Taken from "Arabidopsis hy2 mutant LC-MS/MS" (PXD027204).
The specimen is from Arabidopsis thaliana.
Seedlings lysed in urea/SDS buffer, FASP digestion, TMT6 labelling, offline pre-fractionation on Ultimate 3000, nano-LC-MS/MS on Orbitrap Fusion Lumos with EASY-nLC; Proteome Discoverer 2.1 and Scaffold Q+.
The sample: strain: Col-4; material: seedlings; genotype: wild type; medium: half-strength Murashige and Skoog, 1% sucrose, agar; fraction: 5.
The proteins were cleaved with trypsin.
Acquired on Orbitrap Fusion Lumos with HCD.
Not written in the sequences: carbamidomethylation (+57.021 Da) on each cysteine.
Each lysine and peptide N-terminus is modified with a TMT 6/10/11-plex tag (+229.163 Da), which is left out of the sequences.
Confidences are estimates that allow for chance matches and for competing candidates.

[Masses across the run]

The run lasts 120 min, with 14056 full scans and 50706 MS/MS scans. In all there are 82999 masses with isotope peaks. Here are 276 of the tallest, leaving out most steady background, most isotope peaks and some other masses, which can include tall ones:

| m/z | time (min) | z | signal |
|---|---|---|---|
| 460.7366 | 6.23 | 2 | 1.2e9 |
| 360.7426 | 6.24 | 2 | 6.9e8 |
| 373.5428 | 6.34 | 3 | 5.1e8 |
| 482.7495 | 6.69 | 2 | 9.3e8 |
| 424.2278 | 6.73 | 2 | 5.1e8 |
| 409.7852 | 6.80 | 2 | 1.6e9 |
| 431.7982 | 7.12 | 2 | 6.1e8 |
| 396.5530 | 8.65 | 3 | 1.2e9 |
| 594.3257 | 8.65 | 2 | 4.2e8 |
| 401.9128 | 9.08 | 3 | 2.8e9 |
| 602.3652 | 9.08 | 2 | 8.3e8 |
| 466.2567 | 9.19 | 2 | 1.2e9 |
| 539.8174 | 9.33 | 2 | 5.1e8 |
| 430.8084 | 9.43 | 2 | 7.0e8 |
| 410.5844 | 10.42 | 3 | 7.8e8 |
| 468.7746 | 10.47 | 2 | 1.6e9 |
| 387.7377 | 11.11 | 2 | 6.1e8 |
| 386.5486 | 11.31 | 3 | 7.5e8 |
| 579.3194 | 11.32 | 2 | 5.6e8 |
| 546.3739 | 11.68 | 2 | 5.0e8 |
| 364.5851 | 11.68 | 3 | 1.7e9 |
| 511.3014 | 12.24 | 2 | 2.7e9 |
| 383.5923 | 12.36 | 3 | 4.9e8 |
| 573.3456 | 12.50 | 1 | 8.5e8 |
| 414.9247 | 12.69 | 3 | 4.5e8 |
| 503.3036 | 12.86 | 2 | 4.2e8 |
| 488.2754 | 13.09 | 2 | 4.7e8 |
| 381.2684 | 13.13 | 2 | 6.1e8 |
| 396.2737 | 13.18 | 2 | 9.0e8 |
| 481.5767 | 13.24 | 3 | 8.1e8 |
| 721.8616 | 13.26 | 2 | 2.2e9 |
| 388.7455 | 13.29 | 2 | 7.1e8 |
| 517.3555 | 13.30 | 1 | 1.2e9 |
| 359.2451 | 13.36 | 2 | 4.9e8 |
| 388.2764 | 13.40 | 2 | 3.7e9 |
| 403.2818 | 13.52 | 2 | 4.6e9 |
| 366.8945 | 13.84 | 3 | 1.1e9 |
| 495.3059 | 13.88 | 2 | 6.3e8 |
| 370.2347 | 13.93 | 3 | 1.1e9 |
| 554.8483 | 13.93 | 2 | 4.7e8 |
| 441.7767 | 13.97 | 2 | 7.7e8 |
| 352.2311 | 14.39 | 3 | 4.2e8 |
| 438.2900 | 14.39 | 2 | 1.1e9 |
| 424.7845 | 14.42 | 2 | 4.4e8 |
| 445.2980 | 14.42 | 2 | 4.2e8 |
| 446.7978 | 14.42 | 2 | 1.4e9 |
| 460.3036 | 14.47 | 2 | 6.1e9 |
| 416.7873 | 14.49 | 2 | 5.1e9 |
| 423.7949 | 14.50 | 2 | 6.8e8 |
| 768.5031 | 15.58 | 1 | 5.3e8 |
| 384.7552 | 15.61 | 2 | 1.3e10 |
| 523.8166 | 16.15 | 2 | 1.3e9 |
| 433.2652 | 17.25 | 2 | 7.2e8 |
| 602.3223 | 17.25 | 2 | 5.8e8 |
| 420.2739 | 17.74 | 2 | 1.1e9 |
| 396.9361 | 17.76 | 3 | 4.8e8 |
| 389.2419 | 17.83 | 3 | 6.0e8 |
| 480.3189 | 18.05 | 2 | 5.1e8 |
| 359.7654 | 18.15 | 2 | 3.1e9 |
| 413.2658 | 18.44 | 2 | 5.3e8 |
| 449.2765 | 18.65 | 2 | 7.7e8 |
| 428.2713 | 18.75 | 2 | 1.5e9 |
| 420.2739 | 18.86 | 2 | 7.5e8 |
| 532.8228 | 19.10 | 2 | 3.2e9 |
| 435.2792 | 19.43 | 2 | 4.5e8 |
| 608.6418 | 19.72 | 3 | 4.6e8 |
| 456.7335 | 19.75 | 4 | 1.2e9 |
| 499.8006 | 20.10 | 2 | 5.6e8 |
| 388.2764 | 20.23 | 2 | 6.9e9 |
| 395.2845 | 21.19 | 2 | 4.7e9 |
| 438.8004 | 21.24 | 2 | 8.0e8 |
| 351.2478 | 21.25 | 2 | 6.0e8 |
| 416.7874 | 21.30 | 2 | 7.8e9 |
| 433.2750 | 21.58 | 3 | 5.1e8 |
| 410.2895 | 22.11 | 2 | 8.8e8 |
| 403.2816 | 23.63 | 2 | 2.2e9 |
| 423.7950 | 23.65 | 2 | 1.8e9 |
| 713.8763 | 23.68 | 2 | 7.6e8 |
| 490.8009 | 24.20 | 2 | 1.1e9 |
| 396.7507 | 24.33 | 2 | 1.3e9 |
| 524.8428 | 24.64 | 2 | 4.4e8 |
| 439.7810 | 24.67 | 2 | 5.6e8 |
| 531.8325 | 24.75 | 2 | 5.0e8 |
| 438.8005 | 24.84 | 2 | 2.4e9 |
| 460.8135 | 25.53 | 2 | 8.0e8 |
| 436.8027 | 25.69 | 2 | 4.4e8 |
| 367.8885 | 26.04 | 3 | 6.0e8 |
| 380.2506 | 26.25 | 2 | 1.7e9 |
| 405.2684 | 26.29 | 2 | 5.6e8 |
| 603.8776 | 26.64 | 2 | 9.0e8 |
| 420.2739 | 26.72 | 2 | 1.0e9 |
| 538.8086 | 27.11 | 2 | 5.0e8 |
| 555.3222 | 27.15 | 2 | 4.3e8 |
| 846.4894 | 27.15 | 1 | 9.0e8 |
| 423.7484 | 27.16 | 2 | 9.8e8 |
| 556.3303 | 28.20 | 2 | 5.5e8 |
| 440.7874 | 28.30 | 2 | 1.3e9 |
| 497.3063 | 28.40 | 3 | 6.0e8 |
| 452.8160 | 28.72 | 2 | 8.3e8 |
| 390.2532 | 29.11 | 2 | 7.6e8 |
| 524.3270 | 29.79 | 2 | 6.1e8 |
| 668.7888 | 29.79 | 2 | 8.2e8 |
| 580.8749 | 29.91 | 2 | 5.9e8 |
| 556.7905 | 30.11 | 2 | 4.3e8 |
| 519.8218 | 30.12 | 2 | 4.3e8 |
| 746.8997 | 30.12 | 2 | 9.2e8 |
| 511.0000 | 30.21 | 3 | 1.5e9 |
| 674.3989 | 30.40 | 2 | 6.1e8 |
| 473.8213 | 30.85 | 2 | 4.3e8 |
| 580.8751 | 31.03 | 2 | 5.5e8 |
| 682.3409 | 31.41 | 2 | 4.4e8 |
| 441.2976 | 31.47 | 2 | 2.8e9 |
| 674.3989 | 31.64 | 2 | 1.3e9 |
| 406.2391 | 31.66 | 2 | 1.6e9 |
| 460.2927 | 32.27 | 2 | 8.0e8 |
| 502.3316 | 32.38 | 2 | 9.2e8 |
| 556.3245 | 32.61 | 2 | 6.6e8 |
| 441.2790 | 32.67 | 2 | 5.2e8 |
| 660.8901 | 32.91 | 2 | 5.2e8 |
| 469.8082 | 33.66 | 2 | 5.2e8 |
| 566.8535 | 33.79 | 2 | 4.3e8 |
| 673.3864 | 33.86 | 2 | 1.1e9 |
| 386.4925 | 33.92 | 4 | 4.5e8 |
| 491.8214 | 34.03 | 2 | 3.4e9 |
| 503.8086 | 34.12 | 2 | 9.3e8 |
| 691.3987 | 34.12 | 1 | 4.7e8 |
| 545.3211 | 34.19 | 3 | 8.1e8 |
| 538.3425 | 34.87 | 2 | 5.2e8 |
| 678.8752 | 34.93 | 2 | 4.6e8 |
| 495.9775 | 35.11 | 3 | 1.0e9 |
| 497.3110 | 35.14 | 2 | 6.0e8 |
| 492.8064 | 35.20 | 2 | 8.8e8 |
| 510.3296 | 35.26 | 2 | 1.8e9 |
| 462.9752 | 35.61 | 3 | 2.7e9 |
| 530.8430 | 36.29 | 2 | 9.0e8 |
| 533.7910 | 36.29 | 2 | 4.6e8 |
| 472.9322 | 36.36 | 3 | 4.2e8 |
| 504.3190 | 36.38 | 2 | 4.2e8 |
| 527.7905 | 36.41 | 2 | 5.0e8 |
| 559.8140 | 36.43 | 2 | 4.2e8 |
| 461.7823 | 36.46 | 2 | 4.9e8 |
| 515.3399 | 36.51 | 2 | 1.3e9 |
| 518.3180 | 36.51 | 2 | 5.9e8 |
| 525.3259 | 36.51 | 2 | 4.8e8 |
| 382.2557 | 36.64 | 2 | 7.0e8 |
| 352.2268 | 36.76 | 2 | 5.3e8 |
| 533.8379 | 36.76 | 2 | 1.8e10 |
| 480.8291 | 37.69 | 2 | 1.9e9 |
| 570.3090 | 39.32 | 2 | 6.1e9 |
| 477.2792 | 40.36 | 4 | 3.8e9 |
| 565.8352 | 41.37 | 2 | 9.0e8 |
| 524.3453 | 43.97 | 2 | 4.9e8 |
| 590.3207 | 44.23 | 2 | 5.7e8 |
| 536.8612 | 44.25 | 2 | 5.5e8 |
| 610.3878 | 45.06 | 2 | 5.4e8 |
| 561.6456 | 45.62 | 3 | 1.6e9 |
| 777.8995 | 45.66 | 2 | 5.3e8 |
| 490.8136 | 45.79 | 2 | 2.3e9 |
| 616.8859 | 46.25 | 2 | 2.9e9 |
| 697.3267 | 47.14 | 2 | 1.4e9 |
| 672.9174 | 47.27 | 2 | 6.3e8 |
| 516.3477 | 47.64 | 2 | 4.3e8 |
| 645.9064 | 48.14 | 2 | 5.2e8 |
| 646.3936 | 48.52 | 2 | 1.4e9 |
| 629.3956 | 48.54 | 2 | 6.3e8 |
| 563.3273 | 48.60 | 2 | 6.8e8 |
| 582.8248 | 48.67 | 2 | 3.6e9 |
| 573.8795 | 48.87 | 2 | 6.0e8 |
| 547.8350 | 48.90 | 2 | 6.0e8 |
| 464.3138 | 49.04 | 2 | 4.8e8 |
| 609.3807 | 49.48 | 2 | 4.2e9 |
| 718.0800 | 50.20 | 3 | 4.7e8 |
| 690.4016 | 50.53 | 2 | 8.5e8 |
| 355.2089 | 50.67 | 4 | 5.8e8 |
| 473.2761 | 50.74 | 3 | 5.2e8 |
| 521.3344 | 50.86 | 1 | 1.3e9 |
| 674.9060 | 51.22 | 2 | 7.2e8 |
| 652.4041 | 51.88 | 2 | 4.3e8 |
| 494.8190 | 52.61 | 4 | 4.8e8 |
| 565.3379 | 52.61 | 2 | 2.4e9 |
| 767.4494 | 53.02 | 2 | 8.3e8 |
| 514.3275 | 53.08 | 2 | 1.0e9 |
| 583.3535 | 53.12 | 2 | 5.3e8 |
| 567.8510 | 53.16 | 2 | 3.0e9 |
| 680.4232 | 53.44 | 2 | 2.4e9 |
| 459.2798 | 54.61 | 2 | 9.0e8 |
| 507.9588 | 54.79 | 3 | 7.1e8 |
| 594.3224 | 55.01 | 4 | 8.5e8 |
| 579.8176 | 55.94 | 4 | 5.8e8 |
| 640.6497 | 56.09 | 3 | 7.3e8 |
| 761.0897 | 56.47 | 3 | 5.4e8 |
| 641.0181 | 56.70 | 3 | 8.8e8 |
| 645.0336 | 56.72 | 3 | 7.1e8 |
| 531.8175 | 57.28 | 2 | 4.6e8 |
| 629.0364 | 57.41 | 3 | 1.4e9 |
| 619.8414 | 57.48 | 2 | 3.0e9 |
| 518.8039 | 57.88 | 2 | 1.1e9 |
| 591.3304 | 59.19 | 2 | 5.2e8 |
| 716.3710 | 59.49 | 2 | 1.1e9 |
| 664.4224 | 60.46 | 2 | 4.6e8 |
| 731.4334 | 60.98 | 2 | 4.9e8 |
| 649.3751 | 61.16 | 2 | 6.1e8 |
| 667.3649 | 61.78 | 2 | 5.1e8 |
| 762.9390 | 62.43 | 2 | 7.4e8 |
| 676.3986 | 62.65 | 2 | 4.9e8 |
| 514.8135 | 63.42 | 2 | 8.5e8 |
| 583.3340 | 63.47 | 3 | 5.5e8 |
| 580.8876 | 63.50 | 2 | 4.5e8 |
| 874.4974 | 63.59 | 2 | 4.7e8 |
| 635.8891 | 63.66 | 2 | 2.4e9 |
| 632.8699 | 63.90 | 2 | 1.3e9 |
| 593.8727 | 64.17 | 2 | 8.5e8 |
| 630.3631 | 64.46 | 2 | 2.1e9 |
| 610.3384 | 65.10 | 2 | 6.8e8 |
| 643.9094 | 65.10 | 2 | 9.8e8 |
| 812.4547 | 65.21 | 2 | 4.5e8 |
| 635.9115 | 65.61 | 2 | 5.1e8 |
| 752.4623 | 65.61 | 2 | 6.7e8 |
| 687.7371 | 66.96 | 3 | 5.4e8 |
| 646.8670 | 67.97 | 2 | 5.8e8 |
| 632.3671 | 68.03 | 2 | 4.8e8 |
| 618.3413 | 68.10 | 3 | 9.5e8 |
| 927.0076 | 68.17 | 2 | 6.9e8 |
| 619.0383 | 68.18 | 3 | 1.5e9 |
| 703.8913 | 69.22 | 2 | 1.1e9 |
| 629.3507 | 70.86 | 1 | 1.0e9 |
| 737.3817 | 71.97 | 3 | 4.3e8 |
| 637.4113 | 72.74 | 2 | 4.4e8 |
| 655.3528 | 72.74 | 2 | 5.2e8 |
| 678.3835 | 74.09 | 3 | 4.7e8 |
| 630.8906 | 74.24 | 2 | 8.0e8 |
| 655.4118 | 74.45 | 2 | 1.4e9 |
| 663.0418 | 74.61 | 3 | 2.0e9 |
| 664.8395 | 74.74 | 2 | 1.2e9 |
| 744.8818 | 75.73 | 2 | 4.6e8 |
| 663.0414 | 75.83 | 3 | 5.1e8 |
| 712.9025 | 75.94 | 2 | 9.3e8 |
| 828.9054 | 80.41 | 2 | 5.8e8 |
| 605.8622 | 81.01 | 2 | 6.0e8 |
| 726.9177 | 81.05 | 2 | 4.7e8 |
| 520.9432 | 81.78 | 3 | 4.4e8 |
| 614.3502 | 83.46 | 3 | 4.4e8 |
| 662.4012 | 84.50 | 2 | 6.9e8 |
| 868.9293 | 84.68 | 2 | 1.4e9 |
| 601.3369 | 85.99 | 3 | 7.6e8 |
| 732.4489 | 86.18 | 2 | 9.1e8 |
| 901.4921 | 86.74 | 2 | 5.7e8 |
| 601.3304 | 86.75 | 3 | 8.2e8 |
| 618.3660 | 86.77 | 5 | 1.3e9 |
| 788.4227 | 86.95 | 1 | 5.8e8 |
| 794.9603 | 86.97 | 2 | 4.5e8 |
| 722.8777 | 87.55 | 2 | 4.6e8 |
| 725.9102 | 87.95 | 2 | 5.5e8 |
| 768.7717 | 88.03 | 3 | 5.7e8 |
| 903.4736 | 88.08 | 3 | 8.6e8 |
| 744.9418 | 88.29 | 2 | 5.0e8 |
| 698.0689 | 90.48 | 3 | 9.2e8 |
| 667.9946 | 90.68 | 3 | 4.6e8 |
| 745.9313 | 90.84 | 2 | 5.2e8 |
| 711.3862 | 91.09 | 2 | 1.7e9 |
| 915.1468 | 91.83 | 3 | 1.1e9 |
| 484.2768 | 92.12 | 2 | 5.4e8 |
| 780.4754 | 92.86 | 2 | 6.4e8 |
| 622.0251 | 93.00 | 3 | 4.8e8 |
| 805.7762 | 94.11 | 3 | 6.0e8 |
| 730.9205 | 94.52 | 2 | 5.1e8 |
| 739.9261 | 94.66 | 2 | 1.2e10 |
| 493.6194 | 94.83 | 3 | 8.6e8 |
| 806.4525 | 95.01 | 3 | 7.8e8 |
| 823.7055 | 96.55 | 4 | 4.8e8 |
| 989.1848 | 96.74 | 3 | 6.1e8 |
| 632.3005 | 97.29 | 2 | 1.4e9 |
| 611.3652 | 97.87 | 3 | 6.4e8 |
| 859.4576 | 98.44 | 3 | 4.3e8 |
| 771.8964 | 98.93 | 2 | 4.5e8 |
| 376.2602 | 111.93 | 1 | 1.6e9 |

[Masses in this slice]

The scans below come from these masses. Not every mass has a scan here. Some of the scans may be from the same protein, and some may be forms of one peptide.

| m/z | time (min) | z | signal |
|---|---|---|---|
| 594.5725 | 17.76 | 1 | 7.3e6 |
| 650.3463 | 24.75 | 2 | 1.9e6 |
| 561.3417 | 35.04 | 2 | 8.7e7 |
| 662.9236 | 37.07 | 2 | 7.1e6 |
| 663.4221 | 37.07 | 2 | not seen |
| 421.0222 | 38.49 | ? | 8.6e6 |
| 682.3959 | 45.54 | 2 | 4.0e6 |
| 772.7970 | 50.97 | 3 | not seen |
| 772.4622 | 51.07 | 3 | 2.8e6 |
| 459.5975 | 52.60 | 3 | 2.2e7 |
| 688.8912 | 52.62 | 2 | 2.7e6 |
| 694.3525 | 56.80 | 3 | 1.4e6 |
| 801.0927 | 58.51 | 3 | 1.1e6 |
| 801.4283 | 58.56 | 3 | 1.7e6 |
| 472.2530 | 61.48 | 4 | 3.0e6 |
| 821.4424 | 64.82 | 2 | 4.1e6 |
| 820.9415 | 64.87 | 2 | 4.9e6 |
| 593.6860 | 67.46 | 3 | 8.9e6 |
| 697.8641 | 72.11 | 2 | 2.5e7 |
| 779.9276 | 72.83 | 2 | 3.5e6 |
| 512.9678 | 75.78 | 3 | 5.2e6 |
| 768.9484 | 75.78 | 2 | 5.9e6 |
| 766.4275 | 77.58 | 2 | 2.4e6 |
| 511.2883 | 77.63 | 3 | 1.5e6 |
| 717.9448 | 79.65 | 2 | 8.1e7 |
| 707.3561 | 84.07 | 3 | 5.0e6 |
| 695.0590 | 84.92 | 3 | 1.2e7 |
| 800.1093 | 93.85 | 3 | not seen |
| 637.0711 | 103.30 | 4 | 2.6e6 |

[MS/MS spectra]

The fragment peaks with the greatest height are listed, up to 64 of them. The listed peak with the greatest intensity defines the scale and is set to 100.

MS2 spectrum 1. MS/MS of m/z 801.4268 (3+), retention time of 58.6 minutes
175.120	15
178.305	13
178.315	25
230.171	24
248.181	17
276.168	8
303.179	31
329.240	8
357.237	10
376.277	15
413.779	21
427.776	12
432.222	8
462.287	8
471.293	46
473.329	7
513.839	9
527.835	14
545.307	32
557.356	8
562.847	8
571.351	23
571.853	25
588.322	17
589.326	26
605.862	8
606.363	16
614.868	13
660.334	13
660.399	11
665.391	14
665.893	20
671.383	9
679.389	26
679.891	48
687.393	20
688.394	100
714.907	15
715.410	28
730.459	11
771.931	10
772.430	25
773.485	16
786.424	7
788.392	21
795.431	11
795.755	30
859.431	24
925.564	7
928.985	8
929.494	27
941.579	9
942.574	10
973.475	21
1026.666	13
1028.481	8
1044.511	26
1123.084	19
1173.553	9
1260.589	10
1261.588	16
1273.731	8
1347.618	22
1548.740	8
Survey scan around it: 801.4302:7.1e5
Top hit: RLNQLSISSEANAQDIEQR picked at isotope +1 [99%]
Peaks accounted for: b10++ M+1 (679.891); b6++ (471.293); y4+ (545.307); y2+ (303.179); b11++ M+1 (715.410); b15++ M+1 (929.494); b10++ (679.389); y9+ (1044.511); b12++ M+1 (772.430); b8++ M+1 (571.853); cleaved tag (230.171); y7+ (859.431); b8++ (571.351); y12+ (1347.618); y8+ (973.475); y6+ (788.392); b9-H2O++ M+1 (606.363); y11+ M+1 (1261.588); y1+ (175.120); b11++ (714.907); b7++ (527.835); y5+ (660.334); b9++ (614.868); b5++ (427.776); b12++ (771.931); b6+ M+1 (942.574); y11+ (1260.589); b6+ (941.579); y10+ (1173.553); b9-H2O++ (605.862); b6-H2O++ (462.287); y3+ (432.222); b15++ (928.985)

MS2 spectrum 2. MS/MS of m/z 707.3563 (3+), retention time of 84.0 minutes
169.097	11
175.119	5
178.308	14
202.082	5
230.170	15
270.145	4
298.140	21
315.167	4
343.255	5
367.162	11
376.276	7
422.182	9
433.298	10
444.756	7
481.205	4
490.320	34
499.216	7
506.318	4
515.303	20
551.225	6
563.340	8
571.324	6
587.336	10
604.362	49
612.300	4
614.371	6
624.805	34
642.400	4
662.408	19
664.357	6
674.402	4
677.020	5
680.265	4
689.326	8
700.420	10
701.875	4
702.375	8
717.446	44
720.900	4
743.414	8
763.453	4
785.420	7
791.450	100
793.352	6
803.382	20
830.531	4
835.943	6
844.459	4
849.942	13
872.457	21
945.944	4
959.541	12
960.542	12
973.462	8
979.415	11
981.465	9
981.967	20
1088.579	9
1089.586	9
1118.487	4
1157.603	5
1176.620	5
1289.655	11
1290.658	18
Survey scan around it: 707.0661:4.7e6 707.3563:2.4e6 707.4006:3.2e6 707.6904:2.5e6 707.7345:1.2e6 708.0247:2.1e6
Top hit: GIDVEEIRGEIEESCR [99%]
Peaks accounted for: y10++ (624.805); b6+ (872.457); y13++ (803.382); b3+ (515.303); cleaved tag (230.170); b13++ (849.942); y8+ (979.415); y3+ (422.182); y11++ (689.326); b5+ (743.414); b12++ (785.420); y6+ (793.352); b4+ (614.371); b8++ (571.324); b10++ (664.357); y4+ (551.225); y1+ (175.119); y5+ (680.265); y9-NH3+ (1118.487); b11++ (720.900); y8-H2O++ (481.205); a6+ (844.459)

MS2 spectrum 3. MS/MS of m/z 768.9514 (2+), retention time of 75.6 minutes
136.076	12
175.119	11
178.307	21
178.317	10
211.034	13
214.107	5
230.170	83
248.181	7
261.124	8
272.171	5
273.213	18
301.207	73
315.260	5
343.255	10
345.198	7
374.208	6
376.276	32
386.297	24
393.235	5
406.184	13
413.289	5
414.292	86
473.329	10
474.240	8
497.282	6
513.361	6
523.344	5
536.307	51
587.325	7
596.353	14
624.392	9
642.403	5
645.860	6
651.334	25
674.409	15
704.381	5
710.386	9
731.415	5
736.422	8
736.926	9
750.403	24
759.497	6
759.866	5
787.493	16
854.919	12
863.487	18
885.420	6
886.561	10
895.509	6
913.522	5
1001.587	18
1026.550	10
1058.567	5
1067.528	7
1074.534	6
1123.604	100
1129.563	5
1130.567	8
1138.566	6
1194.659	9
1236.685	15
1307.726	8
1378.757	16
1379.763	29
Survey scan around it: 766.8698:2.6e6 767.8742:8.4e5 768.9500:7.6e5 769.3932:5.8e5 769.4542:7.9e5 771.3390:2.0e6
Top hit: ALPYIVDCK [99%]
Peaks accounted for: y7+ (1123.604); b2+ (414.292); cleaved tag (230.170); b1+ (301.207); y2+ (536.307); y1+ (376.276); y3+ (651.334); a2+ (386.297); y4+ (750.403); b7+ (1001.587); a1+ (273.213); y5+ (863.487); b5+ (787.493); b4+ (674.409); y8+ (1236.685); imm. Y (136.076); y6+ (1026.550); b6+ (886.561); internal-PY (261.124); internal-LPY (374.208); a5+ (759.497)

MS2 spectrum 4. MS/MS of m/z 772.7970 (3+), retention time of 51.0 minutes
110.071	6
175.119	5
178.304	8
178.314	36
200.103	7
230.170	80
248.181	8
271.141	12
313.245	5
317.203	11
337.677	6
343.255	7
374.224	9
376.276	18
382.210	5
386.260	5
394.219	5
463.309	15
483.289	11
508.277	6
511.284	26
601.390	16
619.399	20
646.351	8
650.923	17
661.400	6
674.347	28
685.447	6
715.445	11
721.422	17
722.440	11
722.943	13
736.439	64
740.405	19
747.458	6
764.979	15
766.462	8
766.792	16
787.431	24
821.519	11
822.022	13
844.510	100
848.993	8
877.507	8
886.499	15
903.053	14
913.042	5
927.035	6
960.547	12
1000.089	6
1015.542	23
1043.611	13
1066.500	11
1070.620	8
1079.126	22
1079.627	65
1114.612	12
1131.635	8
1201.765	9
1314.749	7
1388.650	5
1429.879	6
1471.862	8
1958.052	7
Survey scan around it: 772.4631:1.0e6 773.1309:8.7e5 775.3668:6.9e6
Top hit: SGHYIVEVKPQGVSK picked at isotope +1 [99%]
Peaks accounted for: y6+ (844.510); cleaved tag (230.170); b9++ (736.439); b4+ (674.347); b3+ (511.284); b5+ (787.431); b7+ (1015.542); y4+ (619.399); y1+ (376.276); y8++ (650.923); prec-NH3+++ (766.792); y7++ (601.390); b6+ (886.499); y2+ (463.309); y10++ (764.979); y12++ (903.053); y11++ M+1 (822.022); b8+ (1114.612); y11++ (821.519); a3+ (483.289); y9++ (715.445); b1+ (317.203); b2+ (374.224); y7+ (1201.765); prec-H2O+++ (766.462); b9+ (1471.862); b11++ (848.993); b12++ (877.507); a4+ (646.351); b7++ (508.277); internal-VEVK (685.447); y9+ (1429.879); b4++ (337.677); y5+ (747.458); y14++ (1000.089); b13++ (927.035); imm. H (110.071); b5++ (394.219); internal-PQGV (382.210)

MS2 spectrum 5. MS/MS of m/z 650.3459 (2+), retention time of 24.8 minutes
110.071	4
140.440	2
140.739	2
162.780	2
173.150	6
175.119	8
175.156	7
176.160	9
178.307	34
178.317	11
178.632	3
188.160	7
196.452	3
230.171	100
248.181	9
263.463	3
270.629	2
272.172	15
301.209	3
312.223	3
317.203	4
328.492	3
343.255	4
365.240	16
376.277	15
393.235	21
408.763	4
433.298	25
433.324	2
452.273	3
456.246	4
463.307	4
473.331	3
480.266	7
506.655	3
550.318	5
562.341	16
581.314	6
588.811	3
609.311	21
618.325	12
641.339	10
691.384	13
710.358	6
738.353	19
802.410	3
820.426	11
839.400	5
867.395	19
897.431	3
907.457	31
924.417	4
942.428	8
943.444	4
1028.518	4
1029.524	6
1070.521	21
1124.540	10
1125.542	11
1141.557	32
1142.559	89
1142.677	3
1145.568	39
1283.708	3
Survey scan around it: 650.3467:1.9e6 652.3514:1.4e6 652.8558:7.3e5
Top hit: YSEEEGK [99%]
Peaks accounted for: cleaved tag (230.171); y6+ (907.457); y2+ (433.298); b3+ (609.311); b1+ (393.235); b5+ (867.395); b4+ (738.353); y3+ (562.341); a1+ (365.240); y1+ (376.277); y4+ (691.384); y5+ (820.426); prec-H2O++ (641.339); b2+ (480.266); a3+ (581.314); a4+ (710.358); a5+ (839.400); b6+ (924.417); y5-H2O+ (802.410); a2+ (452.273)

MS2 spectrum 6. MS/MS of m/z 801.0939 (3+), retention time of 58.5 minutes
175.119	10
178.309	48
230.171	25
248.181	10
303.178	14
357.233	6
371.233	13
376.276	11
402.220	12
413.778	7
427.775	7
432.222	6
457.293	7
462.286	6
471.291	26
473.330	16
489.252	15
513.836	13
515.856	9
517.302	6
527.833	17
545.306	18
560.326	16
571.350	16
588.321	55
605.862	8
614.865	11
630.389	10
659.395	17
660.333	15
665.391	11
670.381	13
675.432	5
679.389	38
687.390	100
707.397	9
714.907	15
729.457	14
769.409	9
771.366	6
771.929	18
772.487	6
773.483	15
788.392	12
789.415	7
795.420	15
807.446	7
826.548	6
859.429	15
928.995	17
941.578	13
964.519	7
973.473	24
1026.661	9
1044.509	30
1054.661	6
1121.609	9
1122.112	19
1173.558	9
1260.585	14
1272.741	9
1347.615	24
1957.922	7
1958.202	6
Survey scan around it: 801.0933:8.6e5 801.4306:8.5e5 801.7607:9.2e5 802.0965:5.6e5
Top hit: RLNQLSISSEANAQDIEQR [99%]
Peaks accounted for: b10++ (679.389); y9+ (1044.509); b6++ (471.291); cleaved tag (230.171); y8+ (973.473); y12+ (1347.615); y4+ (545.306); b12++ (771.929); b7++ (527.833); b15++ (928.995); b8++ (571.350); prec-NH3+++ (795.420); y7+ (859.429); b11++ (714.907); y5+ (660.333); y11+ (1260.585); y2+ (303.178); b4++ (371.233); b6+ (941.578); b10-H2O++ (670.381); y6+ (788.392); b9++ (614.865); y1+ (175.119); y10+ (1173.558); a7+ (1026.661); b9-H2O++ (605.862); b5++ (427.775); b13++ (807.446); y3+ (432.222); b7+ (1054.661); y6-NH3+ (771.366); b6-H2O++ (462.286)

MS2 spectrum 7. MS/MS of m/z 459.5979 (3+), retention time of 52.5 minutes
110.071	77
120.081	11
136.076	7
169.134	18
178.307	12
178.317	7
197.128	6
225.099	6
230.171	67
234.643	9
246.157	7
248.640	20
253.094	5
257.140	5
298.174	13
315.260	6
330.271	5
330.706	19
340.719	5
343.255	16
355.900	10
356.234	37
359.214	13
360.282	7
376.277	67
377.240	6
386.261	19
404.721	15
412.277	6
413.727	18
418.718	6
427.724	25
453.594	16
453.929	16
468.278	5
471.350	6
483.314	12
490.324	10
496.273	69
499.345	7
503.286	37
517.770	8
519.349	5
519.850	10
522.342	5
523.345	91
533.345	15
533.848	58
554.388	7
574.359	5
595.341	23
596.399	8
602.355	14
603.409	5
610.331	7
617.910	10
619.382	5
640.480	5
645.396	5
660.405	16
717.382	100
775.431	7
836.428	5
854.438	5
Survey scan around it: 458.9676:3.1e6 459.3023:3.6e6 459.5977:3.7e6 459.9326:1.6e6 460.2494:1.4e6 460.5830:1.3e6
Top hit: ICVDHFK [99%]
Peaks accounted for: b4+ (717.382); y2+ (523.345); imm. H (110.071); cleaved tag (230.171); y1+ (376.277); b2+ (503.286); b5++ (427.724); y3++ (330.706); prec-H2O+++ M+1 (453.929); prec-H2O+++ (453.594); y3+ (660.405); b1+ (343.255); b3+ (602.355); imm. F (120.081); y6++ (517.770); y4+ (775.431); a1+ (315.260); internal-DH-CO (225.099); b5-H2O++ (418.718); b5+ (854.438); internal-DH (253.094); a3+ (574.359); b5-H2O+ (836.428)

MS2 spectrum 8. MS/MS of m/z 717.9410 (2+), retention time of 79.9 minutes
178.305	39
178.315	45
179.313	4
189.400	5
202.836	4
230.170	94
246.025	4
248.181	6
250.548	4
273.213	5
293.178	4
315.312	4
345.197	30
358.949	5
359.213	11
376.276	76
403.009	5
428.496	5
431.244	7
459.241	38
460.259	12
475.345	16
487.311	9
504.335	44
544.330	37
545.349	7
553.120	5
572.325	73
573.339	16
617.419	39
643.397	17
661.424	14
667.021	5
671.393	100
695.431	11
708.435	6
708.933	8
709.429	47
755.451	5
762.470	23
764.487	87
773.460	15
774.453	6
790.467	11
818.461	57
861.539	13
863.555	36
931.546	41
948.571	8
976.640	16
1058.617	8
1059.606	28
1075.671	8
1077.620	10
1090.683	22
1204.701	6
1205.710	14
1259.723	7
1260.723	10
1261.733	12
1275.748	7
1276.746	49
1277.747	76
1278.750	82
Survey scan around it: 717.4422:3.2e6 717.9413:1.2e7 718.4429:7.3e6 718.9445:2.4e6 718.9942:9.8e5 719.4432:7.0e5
Top hit: DNLVFLQK [99%]
Peaks accounted for: b4+ (671.393); cleaved tag (230.170); y4+ (764.487); y1+ (376.276); b3+ (572.325); b5+ (818.461); prec-NH3++ (709.429); y2+ (504.335); b6+ (931.546); y3+ (617.419); b2+ (459.241); a3+ (544.330); y5+ (863.555); b1+ (345.197); b7+ (1059.606); y7+ (1090.683); a4+ (643.397); y6+ (976.640); a5+ (790.467); y2-NH3+ (487.311); prec-H2O++ (708.933); a2+ (431.244)
Probable second peptide in the scan: ETIVTWVK, charge 2, m/z 717.44; its peaks: b2+ (460.259); y2+ (475.345); y3+ (661.424); y4+ (762.470); b5+ (773.460); y5+ (861.539); y7+ (1075.671)

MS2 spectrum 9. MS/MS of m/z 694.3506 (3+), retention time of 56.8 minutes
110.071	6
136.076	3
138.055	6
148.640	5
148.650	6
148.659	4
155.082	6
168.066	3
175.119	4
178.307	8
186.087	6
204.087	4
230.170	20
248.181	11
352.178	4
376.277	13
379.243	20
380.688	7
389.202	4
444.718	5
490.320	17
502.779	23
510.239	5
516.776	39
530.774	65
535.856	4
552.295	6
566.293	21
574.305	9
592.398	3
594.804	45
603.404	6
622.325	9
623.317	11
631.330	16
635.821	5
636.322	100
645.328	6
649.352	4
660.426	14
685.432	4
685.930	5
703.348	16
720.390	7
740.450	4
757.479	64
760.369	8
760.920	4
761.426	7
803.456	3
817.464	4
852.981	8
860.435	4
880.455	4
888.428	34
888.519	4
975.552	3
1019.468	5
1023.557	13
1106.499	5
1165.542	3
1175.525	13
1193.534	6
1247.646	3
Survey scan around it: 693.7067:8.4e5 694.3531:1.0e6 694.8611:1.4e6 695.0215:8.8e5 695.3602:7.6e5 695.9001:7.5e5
Top hit: ESQEGQMSSMPGLNK [99%]
Peaks accounted for: y5+ (757.479); b6+ (888.428); cleaved tag (230.170); y5++ (379.243); y2+ (490.320); b4+ (703.348); y4+ (660.426); y1+ (376.277); b9-H2O+ (1175.525); b3+ (574.305); b5+ (760.369); y3+ (603.404); b9+ (1193.534); b7+ (1019.468); b8+ (1106.499); a6+ (860.435); y6+ (888.519); y5-NH3+ (740.450); a9+ (1165.542); y7+ (975.552)

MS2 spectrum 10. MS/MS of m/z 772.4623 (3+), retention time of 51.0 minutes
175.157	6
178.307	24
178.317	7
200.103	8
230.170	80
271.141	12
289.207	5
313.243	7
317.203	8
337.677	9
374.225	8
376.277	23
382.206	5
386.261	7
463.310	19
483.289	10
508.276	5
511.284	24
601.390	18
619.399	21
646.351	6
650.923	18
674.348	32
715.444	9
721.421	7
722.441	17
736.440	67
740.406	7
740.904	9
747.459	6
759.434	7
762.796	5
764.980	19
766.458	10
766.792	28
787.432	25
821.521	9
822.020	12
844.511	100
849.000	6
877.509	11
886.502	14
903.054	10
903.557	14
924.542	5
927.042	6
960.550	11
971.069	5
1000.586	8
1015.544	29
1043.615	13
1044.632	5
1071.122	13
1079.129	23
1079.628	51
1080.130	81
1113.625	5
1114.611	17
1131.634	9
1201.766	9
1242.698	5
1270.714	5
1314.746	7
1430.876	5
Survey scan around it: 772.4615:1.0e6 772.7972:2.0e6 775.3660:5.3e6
Top hit: SGHYIVEVKPQGVSK [99%]
Peaks accounted for: y6+ (844.511); cleaved tag (230.170); b9++ (736.440); b4+ (674.348); b7+ (1015.544); prec-NH3+++ (766.792); b5+ (787.432); b3+ (511.284); y1+ (376.277); y4+ (619.399); y2+ (463.310); y10++ (764.980); y7++ (601.390); y8++ (650.923); b8+ (1114.611); b6+ (886.502); y12++ M+1 (903.557); y11++ M+1 (822.020); b12++ (877.509); y12++ (903.054); prec-H2O+++ (766.458); a3+ (483.289); y9++ (715.444); y11++ (821.521); y7+ (1201.766); b4++ (337.677); b2+ (374.225); b1+ (317.203); a5+ (759.434); y5+ (747.459); a4+ (646.351); b11++ (849.000); b13++ (927.042); a1+ (289.207); b7++ (508.276)

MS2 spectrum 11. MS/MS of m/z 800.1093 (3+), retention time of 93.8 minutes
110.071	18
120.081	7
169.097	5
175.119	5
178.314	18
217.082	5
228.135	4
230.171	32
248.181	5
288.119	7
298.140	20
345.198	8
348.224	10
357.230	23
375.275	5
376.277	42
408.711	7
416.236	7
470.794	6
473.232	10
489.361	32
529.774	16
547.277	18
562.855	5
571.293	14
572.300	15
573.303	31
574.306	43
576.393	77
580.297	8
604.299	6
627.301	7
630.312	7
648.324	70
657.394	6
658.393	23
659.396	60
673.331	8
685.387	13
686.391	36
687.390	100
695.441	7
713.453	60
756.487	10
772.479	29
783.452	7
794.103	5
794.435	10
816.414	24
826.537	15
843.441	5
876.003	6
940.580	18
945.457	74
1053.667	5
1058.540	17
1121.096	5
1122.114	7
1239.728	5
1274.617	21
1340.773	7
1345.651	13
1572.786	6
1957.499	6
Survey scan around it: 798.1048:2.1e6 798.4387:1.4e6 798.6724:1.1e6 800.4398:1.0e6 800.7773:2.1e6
Top hit: DAMTPAEITDALNLHSIK [99%]
Peaks accounted for: y3+ (576.393); b7+ (945.457); b4+ (648.324); y4+ (713.453); y1+ (376.277); y2+ (489.361); cleaved tag (230.171); b6+ (816.414); y4++ (357.230); b10+ (1274.617); internal-PAE (298.140); b3+ (547.277); imm. H (110.071); y6+ (940.580); b8+ (1058.540); y5+ (826.537); b11+ (1345.651); prec-NH3+++ (794.435); y4-H2O++ (348.224); b1+ (345.198); b2+ (416.236); y10+ (1340.773); b4-H2O+ (630.312); y4-H2O+ (695.441); internal-TDA (288.119); internal-PAEITD (627.301); b13+ (1572.786); y6++ (470.794); y14++ (876.003); y9+ (1239.728); y8++ (562.855); y7+ (1053.667); internal-PA (169.097); internal-TD (217.082); prec-H2O+++ (794.103); internal-LN (228.135)

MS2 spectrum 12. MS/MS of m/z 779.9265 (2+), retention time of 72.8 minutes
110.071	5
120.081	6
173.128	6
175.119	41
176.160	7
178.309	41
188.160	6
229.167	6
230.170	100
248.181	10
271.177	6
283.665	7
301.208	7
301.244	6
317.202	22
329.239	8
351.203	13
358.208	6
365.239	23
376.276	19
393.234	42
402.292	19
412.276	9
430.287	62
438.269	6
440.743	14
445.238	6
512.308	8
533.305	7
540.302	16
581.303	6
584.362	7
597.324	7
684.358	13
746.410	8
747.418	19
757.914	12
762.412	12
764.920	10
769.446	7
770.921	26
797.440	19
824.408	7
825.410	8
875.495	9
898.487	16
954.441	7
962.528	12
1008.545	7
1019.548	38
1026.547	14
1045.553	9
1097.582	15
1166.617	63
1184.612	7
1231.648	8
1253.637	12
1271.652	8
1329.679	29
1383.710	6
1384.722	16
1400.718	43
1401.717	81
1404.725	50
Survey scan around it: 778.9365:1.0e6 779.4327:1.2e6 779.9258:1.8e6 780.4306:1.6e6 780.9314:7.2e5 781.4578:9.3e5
Top hit: YFGSLTQASSIR [99%]
Peaks accounted for: cleaved tag (230.170); y11+ (1166.617); b1+ (393.234); y1+ (175.119); y10+ (1019.548); prec-H2O++ (770.921); a1+ (365.239); b5+ (797.440); b6+ (898.487); b11+ (1384.722); b2+ (540.302); b8+ (1097.582); b7+ (1026.547); b4+ (684.358); y7+ (762.412); y9+ (962.528); b10-H2O+ (1253.637); y8+ (875.495); a2+ (512.308); b10+ (1271.652); b9+ (1184.612); y5+ (533.305); a5+ (769.446); b3+ (597.324); imm. F (120.081); y4-NH3+ (445.238); y3-NH3+ (358.208); y2-NH3+ (271.177)

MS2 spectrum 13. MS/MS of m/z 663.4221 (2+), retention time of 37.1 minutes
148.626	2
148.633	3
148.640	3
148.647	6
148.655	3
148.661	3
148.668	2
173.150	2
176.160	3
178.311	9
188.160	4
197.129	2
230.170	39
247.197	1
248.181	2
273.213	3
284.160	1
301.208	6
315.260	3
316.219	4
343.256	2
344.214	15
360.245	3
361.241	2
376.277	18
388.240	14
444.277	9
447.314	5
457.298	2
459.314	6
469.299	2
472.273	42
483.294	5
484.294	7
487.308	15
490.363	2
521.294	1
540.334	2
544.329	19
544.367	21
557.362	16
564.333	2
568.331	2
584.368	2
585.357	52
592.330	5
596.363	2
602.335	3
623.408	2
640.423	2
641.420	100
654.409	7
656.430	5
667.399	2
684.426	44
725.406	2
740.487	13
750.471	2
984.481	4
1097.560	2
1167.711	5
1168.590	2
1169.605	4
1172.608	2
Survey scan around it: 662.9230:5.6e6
Top hit: NQIVPPAK picked at isotope +1 [99%]
Peaks accounted for: y4+ (641.420); b3+ (585.357); b4+ (684.426); b2+ (472.273); cleaved tag (230.170); y3+ (544.367); y1+ (376.277); a3+ (557.362); b1+ (344.214); y5+ (740.487); a2+ (444.277); prec-NH3++ (654.409); a4+ (656.430); y2+ (447.314); a1+ (316.219); y4-H2O+ (623.408); internal-VP (197.129); b4-NH3+ (667.399); b3-NH3+ (568.331)

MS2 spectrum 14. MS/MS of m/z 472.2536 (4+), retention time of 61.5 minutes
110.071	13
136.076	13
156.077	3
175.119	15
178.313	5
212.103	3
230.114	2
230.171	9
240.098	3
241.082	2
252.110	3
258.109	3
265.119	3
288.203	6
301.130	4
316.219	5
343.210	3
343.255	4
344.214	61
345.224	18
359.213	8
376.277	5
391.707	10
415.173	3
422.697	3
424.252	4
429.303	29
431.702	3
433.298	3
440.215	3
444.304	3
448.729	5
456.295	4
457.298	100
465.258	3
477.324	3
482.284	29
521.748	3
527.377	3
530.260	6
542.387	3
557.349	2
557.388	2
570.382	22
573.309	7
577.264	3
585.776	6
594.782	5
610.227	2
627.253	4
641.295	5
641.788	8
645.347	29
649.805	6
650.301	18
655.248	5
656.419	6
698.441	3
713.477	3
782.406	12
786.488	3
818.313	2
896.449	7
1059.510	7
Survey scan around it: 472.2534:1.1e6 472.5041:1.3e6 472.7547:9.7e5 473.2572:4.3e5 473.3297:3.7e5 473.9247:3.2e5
Top hit: NLLQEYNHYHGIR [99%]
Peaks accounted for: b2+ (457.298); b1+ (344.214); y5+ (645.347); a2+ (429.303); y4+ (482.284); b3+ (570.382); y3+ (345.224); y10-NH3++ (650.301); y1+ (175.119); imm. Y (136.076); imm. H (110.071); y6+ (782.406); y6++ (391.707); cleaved tag (230.171); y7+ (896.449); y8+ (1059.510); y10-H2O++ (649.805); y9-H2O++ (585.776); y8++ (530.260); y2+ (288.203); y7++ (448.729); y9++ (594.782); a1+ (316.219); internal-HY (301.130); internal-QE-H2O (240.098); y4-NH3+ (465.258); y7-NH3++ (440.215); internal-YNH (415.173); b4+ (698.441); y8-NH3++ (521.748); internal-QE (258.109); internal-NH (252.110); a3+ (542.387); internal-QE-CO (230.114)

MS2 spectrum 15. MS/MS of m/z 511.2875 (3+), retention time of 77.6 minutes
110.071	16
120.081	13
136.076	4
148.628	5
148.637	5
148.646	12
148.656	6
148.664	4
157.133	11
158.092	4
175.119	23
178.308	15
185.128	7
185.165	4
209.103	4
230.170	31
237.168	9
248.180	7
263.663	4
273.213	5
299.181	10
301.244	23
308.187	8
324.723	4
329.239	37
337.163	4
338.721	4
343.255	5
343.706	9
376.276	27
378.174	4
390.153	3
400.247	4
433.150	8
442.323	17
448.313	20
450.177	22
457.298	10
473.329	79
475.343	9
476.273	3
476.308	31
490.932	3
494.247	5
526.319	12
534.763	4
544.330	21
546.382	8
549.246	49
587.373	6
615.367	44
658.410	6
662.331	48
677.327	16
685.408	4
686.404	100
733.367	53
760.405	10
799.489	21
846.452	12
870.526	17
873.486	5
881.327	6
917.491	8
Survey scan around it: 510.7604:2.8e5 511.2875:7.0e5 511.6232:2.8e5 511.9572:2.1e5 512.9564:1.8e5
Top hit: VQSAALALVCDR [99%]
Peaks accounted for: b5+ (686.404); y6+ (733.367); y4+ (549.246); y5+ (662.331); b4+ (615.367); b1+ (329.239); cleaved tag (230.170); y1+ (175.119); a1+ (301.244); y3+ (450.177); b6+ (799.489); b3+ (544.330); b7+ (870.526); y7+ (846.452); b3-H2O+ (526.319); internal-AL-CO (157.133); b2+ (457.298); y3-NH3+ (433.150); y8+ (917.491); internal-AL (185.128); a4+ (587.373); a5+ (658.410); y1-NH3+ (158.092)

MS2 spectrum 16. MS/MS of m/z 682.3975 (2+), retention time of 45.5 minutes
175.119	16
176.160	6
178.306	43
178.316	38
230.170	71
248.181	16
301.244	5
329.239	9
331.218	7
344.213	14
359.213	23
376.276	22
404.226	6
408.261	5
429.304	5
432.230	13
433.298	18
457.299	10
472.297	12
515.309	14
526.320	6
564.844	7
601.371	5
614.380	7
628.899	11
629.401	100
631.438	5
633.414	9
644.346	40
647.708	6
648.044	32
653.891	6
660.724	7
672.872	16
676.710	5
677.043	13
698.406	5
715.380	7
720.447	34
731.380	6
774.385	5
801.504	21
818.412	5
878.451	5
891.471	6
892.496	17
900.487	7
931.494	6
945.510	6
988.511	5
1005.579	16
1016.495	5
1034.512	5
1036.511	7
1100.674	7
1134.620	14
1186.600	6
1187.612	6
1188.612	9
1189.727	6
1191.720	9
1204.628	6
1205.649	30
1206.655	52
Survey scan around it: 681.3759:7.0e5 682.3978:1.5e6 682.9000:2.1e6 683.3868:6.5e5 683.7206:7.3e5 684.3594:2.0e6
Top hit: ELGDSSLGK [99%]
Peaks accounted for: cleaved tag (230.170); b4+ (644.346); y5+ (720.447); b1+ (359.213); y1+ (376.276); y2+ (433.298); y7+ (892.496); y8+ (1005.579); b2+ (472.297); y4+ (633.414); a1+ (331.218); b7+ (931.494); b5+ (731.380); b6+ (818.412); b8+ (988.511)

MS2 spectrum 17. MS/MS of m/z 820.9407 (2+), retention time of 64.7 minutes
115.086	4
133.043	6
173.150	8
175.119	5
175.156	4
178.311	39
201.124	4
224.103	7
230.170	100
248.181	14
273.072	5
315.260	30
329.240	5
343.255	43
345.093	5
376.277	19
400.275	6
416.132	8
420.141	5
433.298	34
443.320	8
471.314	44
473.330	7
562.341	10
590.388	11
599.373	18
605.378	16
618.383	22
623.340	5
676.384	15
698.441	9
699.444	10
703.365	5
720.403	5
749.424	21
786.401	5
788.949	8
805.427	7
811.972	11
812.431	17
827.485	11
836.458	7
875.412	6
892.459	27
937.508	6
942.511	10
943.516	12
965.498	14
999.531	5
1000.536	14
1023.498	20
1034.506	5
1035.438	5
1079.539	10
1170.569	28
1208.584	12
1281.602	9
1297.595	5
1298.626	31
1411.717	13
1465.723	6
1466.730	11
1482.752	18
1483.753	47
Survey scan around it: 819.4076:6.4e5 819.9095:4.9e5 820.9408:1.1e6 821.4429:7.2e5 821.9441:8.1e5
Top hit: IQFMSENEGK [99%]
Peaks accounted for: cleaved tag (230.170); b2+ (471.314); b1+ (343.255); y2+ (433.298); y9+ (1298.626); a1+ (315.260); y8+ (1170.569); y6+ (892.459); b3+ (618.383); b4+ (749.424); y7+ (1023.498); y1+ (376.277); prec-NH3++ (812.431); y4+ (676.384); b6+ (965.498); b8+ (1208.584); a3+ (590.388); y3+ (562.341); b7+ (1079.539); y9-NH3+ (1281.602); a2+ (443.320); b5+ (836.458); y5+ (805.427); a6+ (937.508)

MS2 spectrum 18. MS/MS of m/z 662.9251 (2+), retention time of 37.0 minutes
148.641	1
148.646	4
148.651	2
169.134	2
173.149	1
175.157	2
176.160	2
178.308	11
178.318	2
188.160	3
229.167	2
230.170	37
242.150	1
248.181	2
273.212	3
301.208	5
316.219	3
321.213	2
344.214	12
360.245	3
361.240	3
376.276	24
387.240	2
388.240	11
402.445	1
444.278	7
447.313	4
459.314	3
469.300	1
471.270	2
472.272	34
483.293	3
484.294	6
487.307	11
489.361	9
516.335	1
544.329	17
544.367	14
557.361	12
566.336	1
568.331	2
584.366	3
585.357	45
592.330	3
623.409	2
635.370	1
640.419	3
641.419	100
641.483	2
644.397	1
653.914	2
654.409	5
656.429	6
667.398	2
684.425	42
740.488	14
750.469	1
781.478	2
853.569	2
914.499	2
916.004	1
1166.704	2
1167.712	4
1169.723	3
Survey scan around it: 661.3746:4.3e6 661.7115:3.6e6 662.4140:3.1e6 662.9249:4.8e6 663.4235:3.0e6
Top hit: NQIVPPAK [99%]
Peaks accounted for: y4+ (641.419); b3+ (585.357); b4+ (684.425); cleaved tag (230.170); b2+ (472.272); y1+ (376.276); y3+ (544.367); y5+ (740.488); b1+ (344.214); a3+ (557.361); a2+ (444.278); a4+ (656.429); prec-NH3++ (654.409); y2+ (447.313); a1+ (316.219); y4++ (321.213); prec-H2O++ (653.914); b3-NH3+ (568.331); b4-NH3+ (667.398); y4-H2O+ (623.409); y6+ (853.569); b5+ (781.478); internal-QI (242.150)

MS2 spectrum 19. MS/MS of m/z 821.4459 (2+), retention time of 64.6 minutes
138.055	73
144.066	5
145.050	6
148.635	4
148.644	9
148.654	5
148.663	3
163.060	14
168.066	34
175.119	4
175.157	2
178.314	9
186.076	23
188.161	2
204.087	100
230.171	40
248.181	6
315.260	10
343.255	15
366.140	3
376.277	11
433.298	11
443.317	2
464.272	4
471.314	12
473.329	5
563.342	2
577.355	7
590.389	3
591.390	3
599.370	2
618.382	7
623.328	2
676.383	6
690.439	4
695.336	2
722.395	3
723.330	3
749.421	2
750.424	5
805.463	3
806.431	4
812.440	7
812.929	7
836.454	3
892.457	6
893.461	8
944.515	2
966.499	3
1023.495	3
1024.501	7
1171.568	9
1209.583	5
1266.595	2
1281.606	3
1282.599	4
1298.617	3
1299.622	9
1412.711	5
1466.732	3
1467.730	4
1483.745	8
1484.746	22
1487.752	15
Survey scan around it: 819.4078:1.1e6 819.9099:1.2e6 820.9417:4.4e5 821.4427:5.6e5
Top hit: IQFMSENEGK picked at isotope +1 [99%]
Peaks accounted for: cleaved tag (230.171); b1+ (343.255); b2+ (471.314); y1+ (376.277); y2+ (433.298); a1+ (315.260); y9+ M+1 (1299.622); y6+ M+1 (893.461); y7+ M+1 (1024.501); b3+ (618.382); y6+ (892.457); y4+ (676.383); b4+ M+1 (750.424); y9-NH3+ M+1 (1282.599); b5+ (836.454); y7+ (1023.495); y9+ (1298.617); a3+ M+1 (591.390); y9-NH3+ (1281.606); a3+ (590.389); a2+ (443.317); b4+ (749.421)

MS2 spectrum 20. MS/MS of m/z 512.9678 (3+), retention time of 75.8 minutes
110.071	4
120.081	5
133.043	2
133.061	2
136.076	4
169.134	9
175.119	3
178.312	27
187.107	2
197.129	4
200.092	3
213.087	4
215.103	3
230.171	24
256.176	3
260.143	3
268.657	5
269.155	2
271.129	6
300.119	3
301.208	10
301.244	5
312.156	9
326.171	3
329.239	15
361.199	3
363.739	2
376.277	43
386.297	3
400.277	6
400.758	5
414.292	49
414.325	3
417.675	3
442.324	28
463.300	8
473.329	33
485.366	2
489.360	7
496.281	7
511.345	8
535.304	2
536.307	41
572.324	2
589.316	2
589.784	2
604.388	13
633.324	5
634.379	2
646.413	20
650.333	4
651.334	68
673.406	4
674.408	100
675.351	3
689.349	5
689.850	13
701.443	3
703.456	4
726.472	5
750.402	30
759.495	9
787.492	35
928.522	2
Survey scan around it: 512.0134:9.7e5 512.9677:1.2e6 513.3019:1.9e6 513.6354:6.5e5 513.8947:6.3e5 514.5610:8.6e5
Same neutral mass as scan 3, in a different charge state and at about the same time. The peaks in common include scan 3's b1+, b2+, b4+, b5+, y1+, y2+, y3+ and y4+.
Top hit: ALPYIVDCK [99%]
Peaks accounted for: b4+ (674.408); y3+ (651.334); b2+ (414.292); y1+ (376.277); y2+ (536.307); b5+ (787.492); y4+ (750.402); cleaved tag (230.171); a4+ (646.413); b1+ (301.208); a5+ (759.495); b3+ (511.345); y2++ (268.657); y3-H2O+ (633.324); imm. Y (136.076); y3++ (326.171); internal-VD (215.103); y2-NH3++ (260.143); a2+ (386.297); internal-VD-CO (187.107); imm. C(cam) (133.043)

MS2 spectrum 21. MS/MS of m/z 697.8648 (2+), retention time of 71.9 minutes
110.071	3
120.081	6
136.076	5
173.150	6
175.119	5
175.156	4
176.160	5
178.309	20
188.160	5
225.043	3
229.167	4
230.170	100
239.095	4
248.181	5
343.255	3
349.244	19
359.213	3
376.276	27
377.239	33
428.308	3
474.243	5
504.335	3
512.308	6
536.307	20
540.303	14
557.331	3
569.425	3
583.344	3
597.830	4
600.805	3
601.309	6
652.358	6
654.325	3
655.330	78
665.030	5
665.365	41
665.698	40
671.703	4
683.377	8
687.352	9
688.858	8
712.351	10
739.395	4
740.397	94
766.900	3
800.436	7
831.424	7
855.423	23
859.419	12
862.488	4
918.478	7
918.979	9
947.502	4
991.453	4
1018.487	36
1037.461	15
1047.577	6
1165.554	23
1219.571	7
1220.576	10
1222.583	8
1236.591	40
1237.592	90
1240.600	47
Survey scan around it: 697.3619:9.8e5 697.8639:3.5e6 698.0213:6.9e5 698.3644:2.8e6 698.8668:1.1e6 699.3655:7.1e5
Top hit: FYDGFCK [99%]
Peaks accounted for: cleaved tag (230.170); y4+ (740.397); b3+ (655.330); y3-H2O+ (665.365); y6+ (1018.487); b1+ (377.239); y1+ (376.276); y5+ (855.423); y2+ (536.307); a1+ (349.244); b2+ (540.303); b5+ (859.419); b4+ (712.351); prec-H2O++ (688.858); y3+ (683.377); a5+ (831.424); a2+ (512.308); imm. F (120.081); imm. Y (136.076)

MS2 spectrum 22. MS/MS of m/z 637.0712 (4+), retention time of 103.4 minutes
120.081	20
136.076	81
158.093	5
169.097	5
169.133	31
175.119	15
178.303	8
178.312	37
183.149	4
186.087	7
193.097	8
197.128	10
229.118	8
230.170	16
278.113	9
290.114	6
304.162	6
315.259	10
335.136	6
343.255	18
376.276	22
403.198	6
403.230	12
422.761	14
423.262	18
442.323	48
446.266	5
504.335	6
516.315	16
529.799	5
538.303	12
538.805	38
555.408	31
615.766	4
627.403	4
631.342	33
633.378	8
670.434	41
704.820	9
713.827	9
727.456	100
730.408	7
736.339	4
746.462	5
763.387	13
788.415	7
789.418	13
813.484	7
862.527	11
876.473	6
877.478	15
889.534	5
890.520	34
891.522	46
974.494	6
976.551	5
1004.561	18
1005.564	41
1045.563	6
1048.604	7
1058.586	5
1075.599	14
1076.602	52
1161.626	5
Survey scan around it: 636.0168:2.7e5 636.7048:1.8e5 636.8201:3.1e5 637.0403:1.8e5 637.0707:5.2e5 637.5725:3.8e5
Top hit: unknown

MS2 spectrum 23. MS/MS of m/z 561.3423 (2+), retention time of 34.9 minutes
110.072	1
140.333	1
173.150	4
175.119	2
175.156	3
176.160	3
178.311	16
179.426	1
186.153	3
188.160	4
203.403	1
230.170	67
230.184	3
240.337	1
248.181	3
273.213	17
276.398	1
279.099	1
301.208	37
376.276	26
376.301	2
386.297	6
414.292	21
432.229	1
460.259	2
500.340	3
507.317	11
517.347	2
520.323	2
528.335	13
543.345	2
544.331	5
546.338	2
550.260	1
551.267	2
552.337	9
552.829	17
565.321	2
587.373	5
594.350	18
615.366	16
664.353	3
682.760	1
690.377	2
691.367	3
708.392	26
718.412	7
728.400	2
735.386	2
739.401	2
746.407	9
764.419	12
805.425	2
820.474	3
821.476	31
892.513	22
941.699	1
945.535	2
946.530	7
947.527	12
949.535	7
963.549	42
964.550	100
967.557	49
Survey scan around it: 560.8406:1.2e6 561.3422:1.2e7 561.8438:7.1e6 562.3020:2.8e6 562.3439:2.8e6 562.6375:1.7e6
Top hit: no confident match

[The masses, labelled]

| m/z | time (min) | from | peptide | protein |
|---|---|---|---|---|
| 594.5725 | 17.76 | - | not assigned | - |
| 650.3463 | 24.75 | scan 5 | YSEEEGK | TPS7 |
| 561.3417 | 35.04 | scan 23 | not assigned | - |
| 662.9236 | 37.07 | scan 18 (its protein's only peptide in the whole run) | NQIVPPAK | hypothetical protein (A0A7G2DXL7) (rests on one peptide) |
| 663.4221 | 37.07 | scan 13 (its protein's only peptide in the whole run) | NQIVPPAK picked at isotope +1 | hypothetical protein (A0A7G2DXL7) (rests on one peptide) |
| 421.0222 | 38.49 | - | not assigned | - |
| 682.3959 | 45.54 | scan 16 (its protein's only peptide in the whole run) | ELGDSSLGK | PDS5E (rests on one peptide) |
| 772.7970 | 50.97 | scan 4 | SGHYIVEVKPQGVSK picked at isotope +1 | TPS7 |
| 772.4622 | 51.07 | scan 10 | SGHYIVEVKPQGVSK | TPS7 |
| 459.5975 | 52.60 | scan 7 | ICVDHFK | TPS7 |
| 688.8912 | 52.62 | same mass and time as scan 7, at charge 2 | ICVDHFK | TPS7 |
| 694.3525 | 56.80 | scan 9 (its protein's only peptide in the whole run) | ESQEGQMSSMPGLNK | PHL (rests on one peptide) |
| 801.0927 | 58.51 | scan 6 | RLNQLSISSEANAQDIEQR | DNA topoisomerase (F4JRX3) |
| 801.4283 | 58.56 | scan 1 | RLNQLSISSEANAQDIEQR picked at isotope +1 | DNA topoisomerase (F4JRX3) |
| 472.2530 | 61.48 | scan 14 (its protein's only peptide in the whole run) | NLLQEYNHYHGIR | CALS12 (rests on one peptide) |
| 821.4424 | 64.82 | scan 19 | IQFMSENEGK picked at isotope +1 | IPS3 |
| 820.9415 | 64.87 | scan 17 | IQFMSENEGK | IPS3 |
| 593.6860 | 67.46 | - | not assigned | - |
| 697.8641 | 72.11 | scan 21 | FYDGFCK | TPS7 |
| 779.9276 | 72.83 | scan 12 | YFGSLTQASSIR | IPS3 (or a close relative) |
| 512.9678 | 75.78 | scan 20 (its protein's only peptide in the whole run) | ALPYIVDCK | hypothetical protein (A0A7G2DWB9) (rests on one peptide) |
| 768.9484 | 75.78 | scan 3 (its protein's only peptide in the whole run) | ALPYIVDCK | hypothetical protein (A0A7G2DWB9) (rests on one peptide) |
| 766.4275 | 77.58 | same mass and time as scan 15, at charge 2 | VQSAALALVCDR | DNA topoisomerase (F4JRX3) |
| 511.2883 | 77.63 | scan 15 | VQSAALALVCDR | DNA topoisomerase (F4JRX3) |
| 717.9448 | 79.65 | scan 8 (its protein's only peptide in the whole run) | DNLVFLQK | SCPL46 (rests on one peptide) |
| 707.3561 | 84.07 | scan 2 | GIDVEEIRGEIEESCR | TPS7 |
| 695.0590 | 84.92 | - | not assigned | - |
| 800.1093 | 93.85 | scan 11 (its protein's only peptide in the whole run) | DAMTPAEITDALNLHSIK | ADP-ribosylation factor-like protein 5 (A0A5S9XEW8) (rests on one peptide) |
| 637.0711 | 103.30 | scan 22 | not assigned | - |

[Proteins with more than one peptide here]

- Scans 1, 6 and 15: 2 peptides of DNA topoisomerase (At4g31210, F4JRX3). These scans cover residues 643-654 and 693-711 of its 1284 residues.
- Scans 2, 4, 5, 7, 10 and 21: 5 peptides of Probable alpha,alpha-trehalose-phosphate synthase [UDP-forming] 7 (TPS7, Q9LMI0). These scans cover residues 143-149, 315-321, 381-396, 541-547 and 738-752 of its 851 residues.
- Scans 12, 17 and 19: 2 peptides of Probable inositol 3-phosphate synthase isozyme 3 (IPS3, Q9LX12). These scans cover residues 101-112 and 443-452 of its 510 residues. 1 of the peptides could also come from a close relative.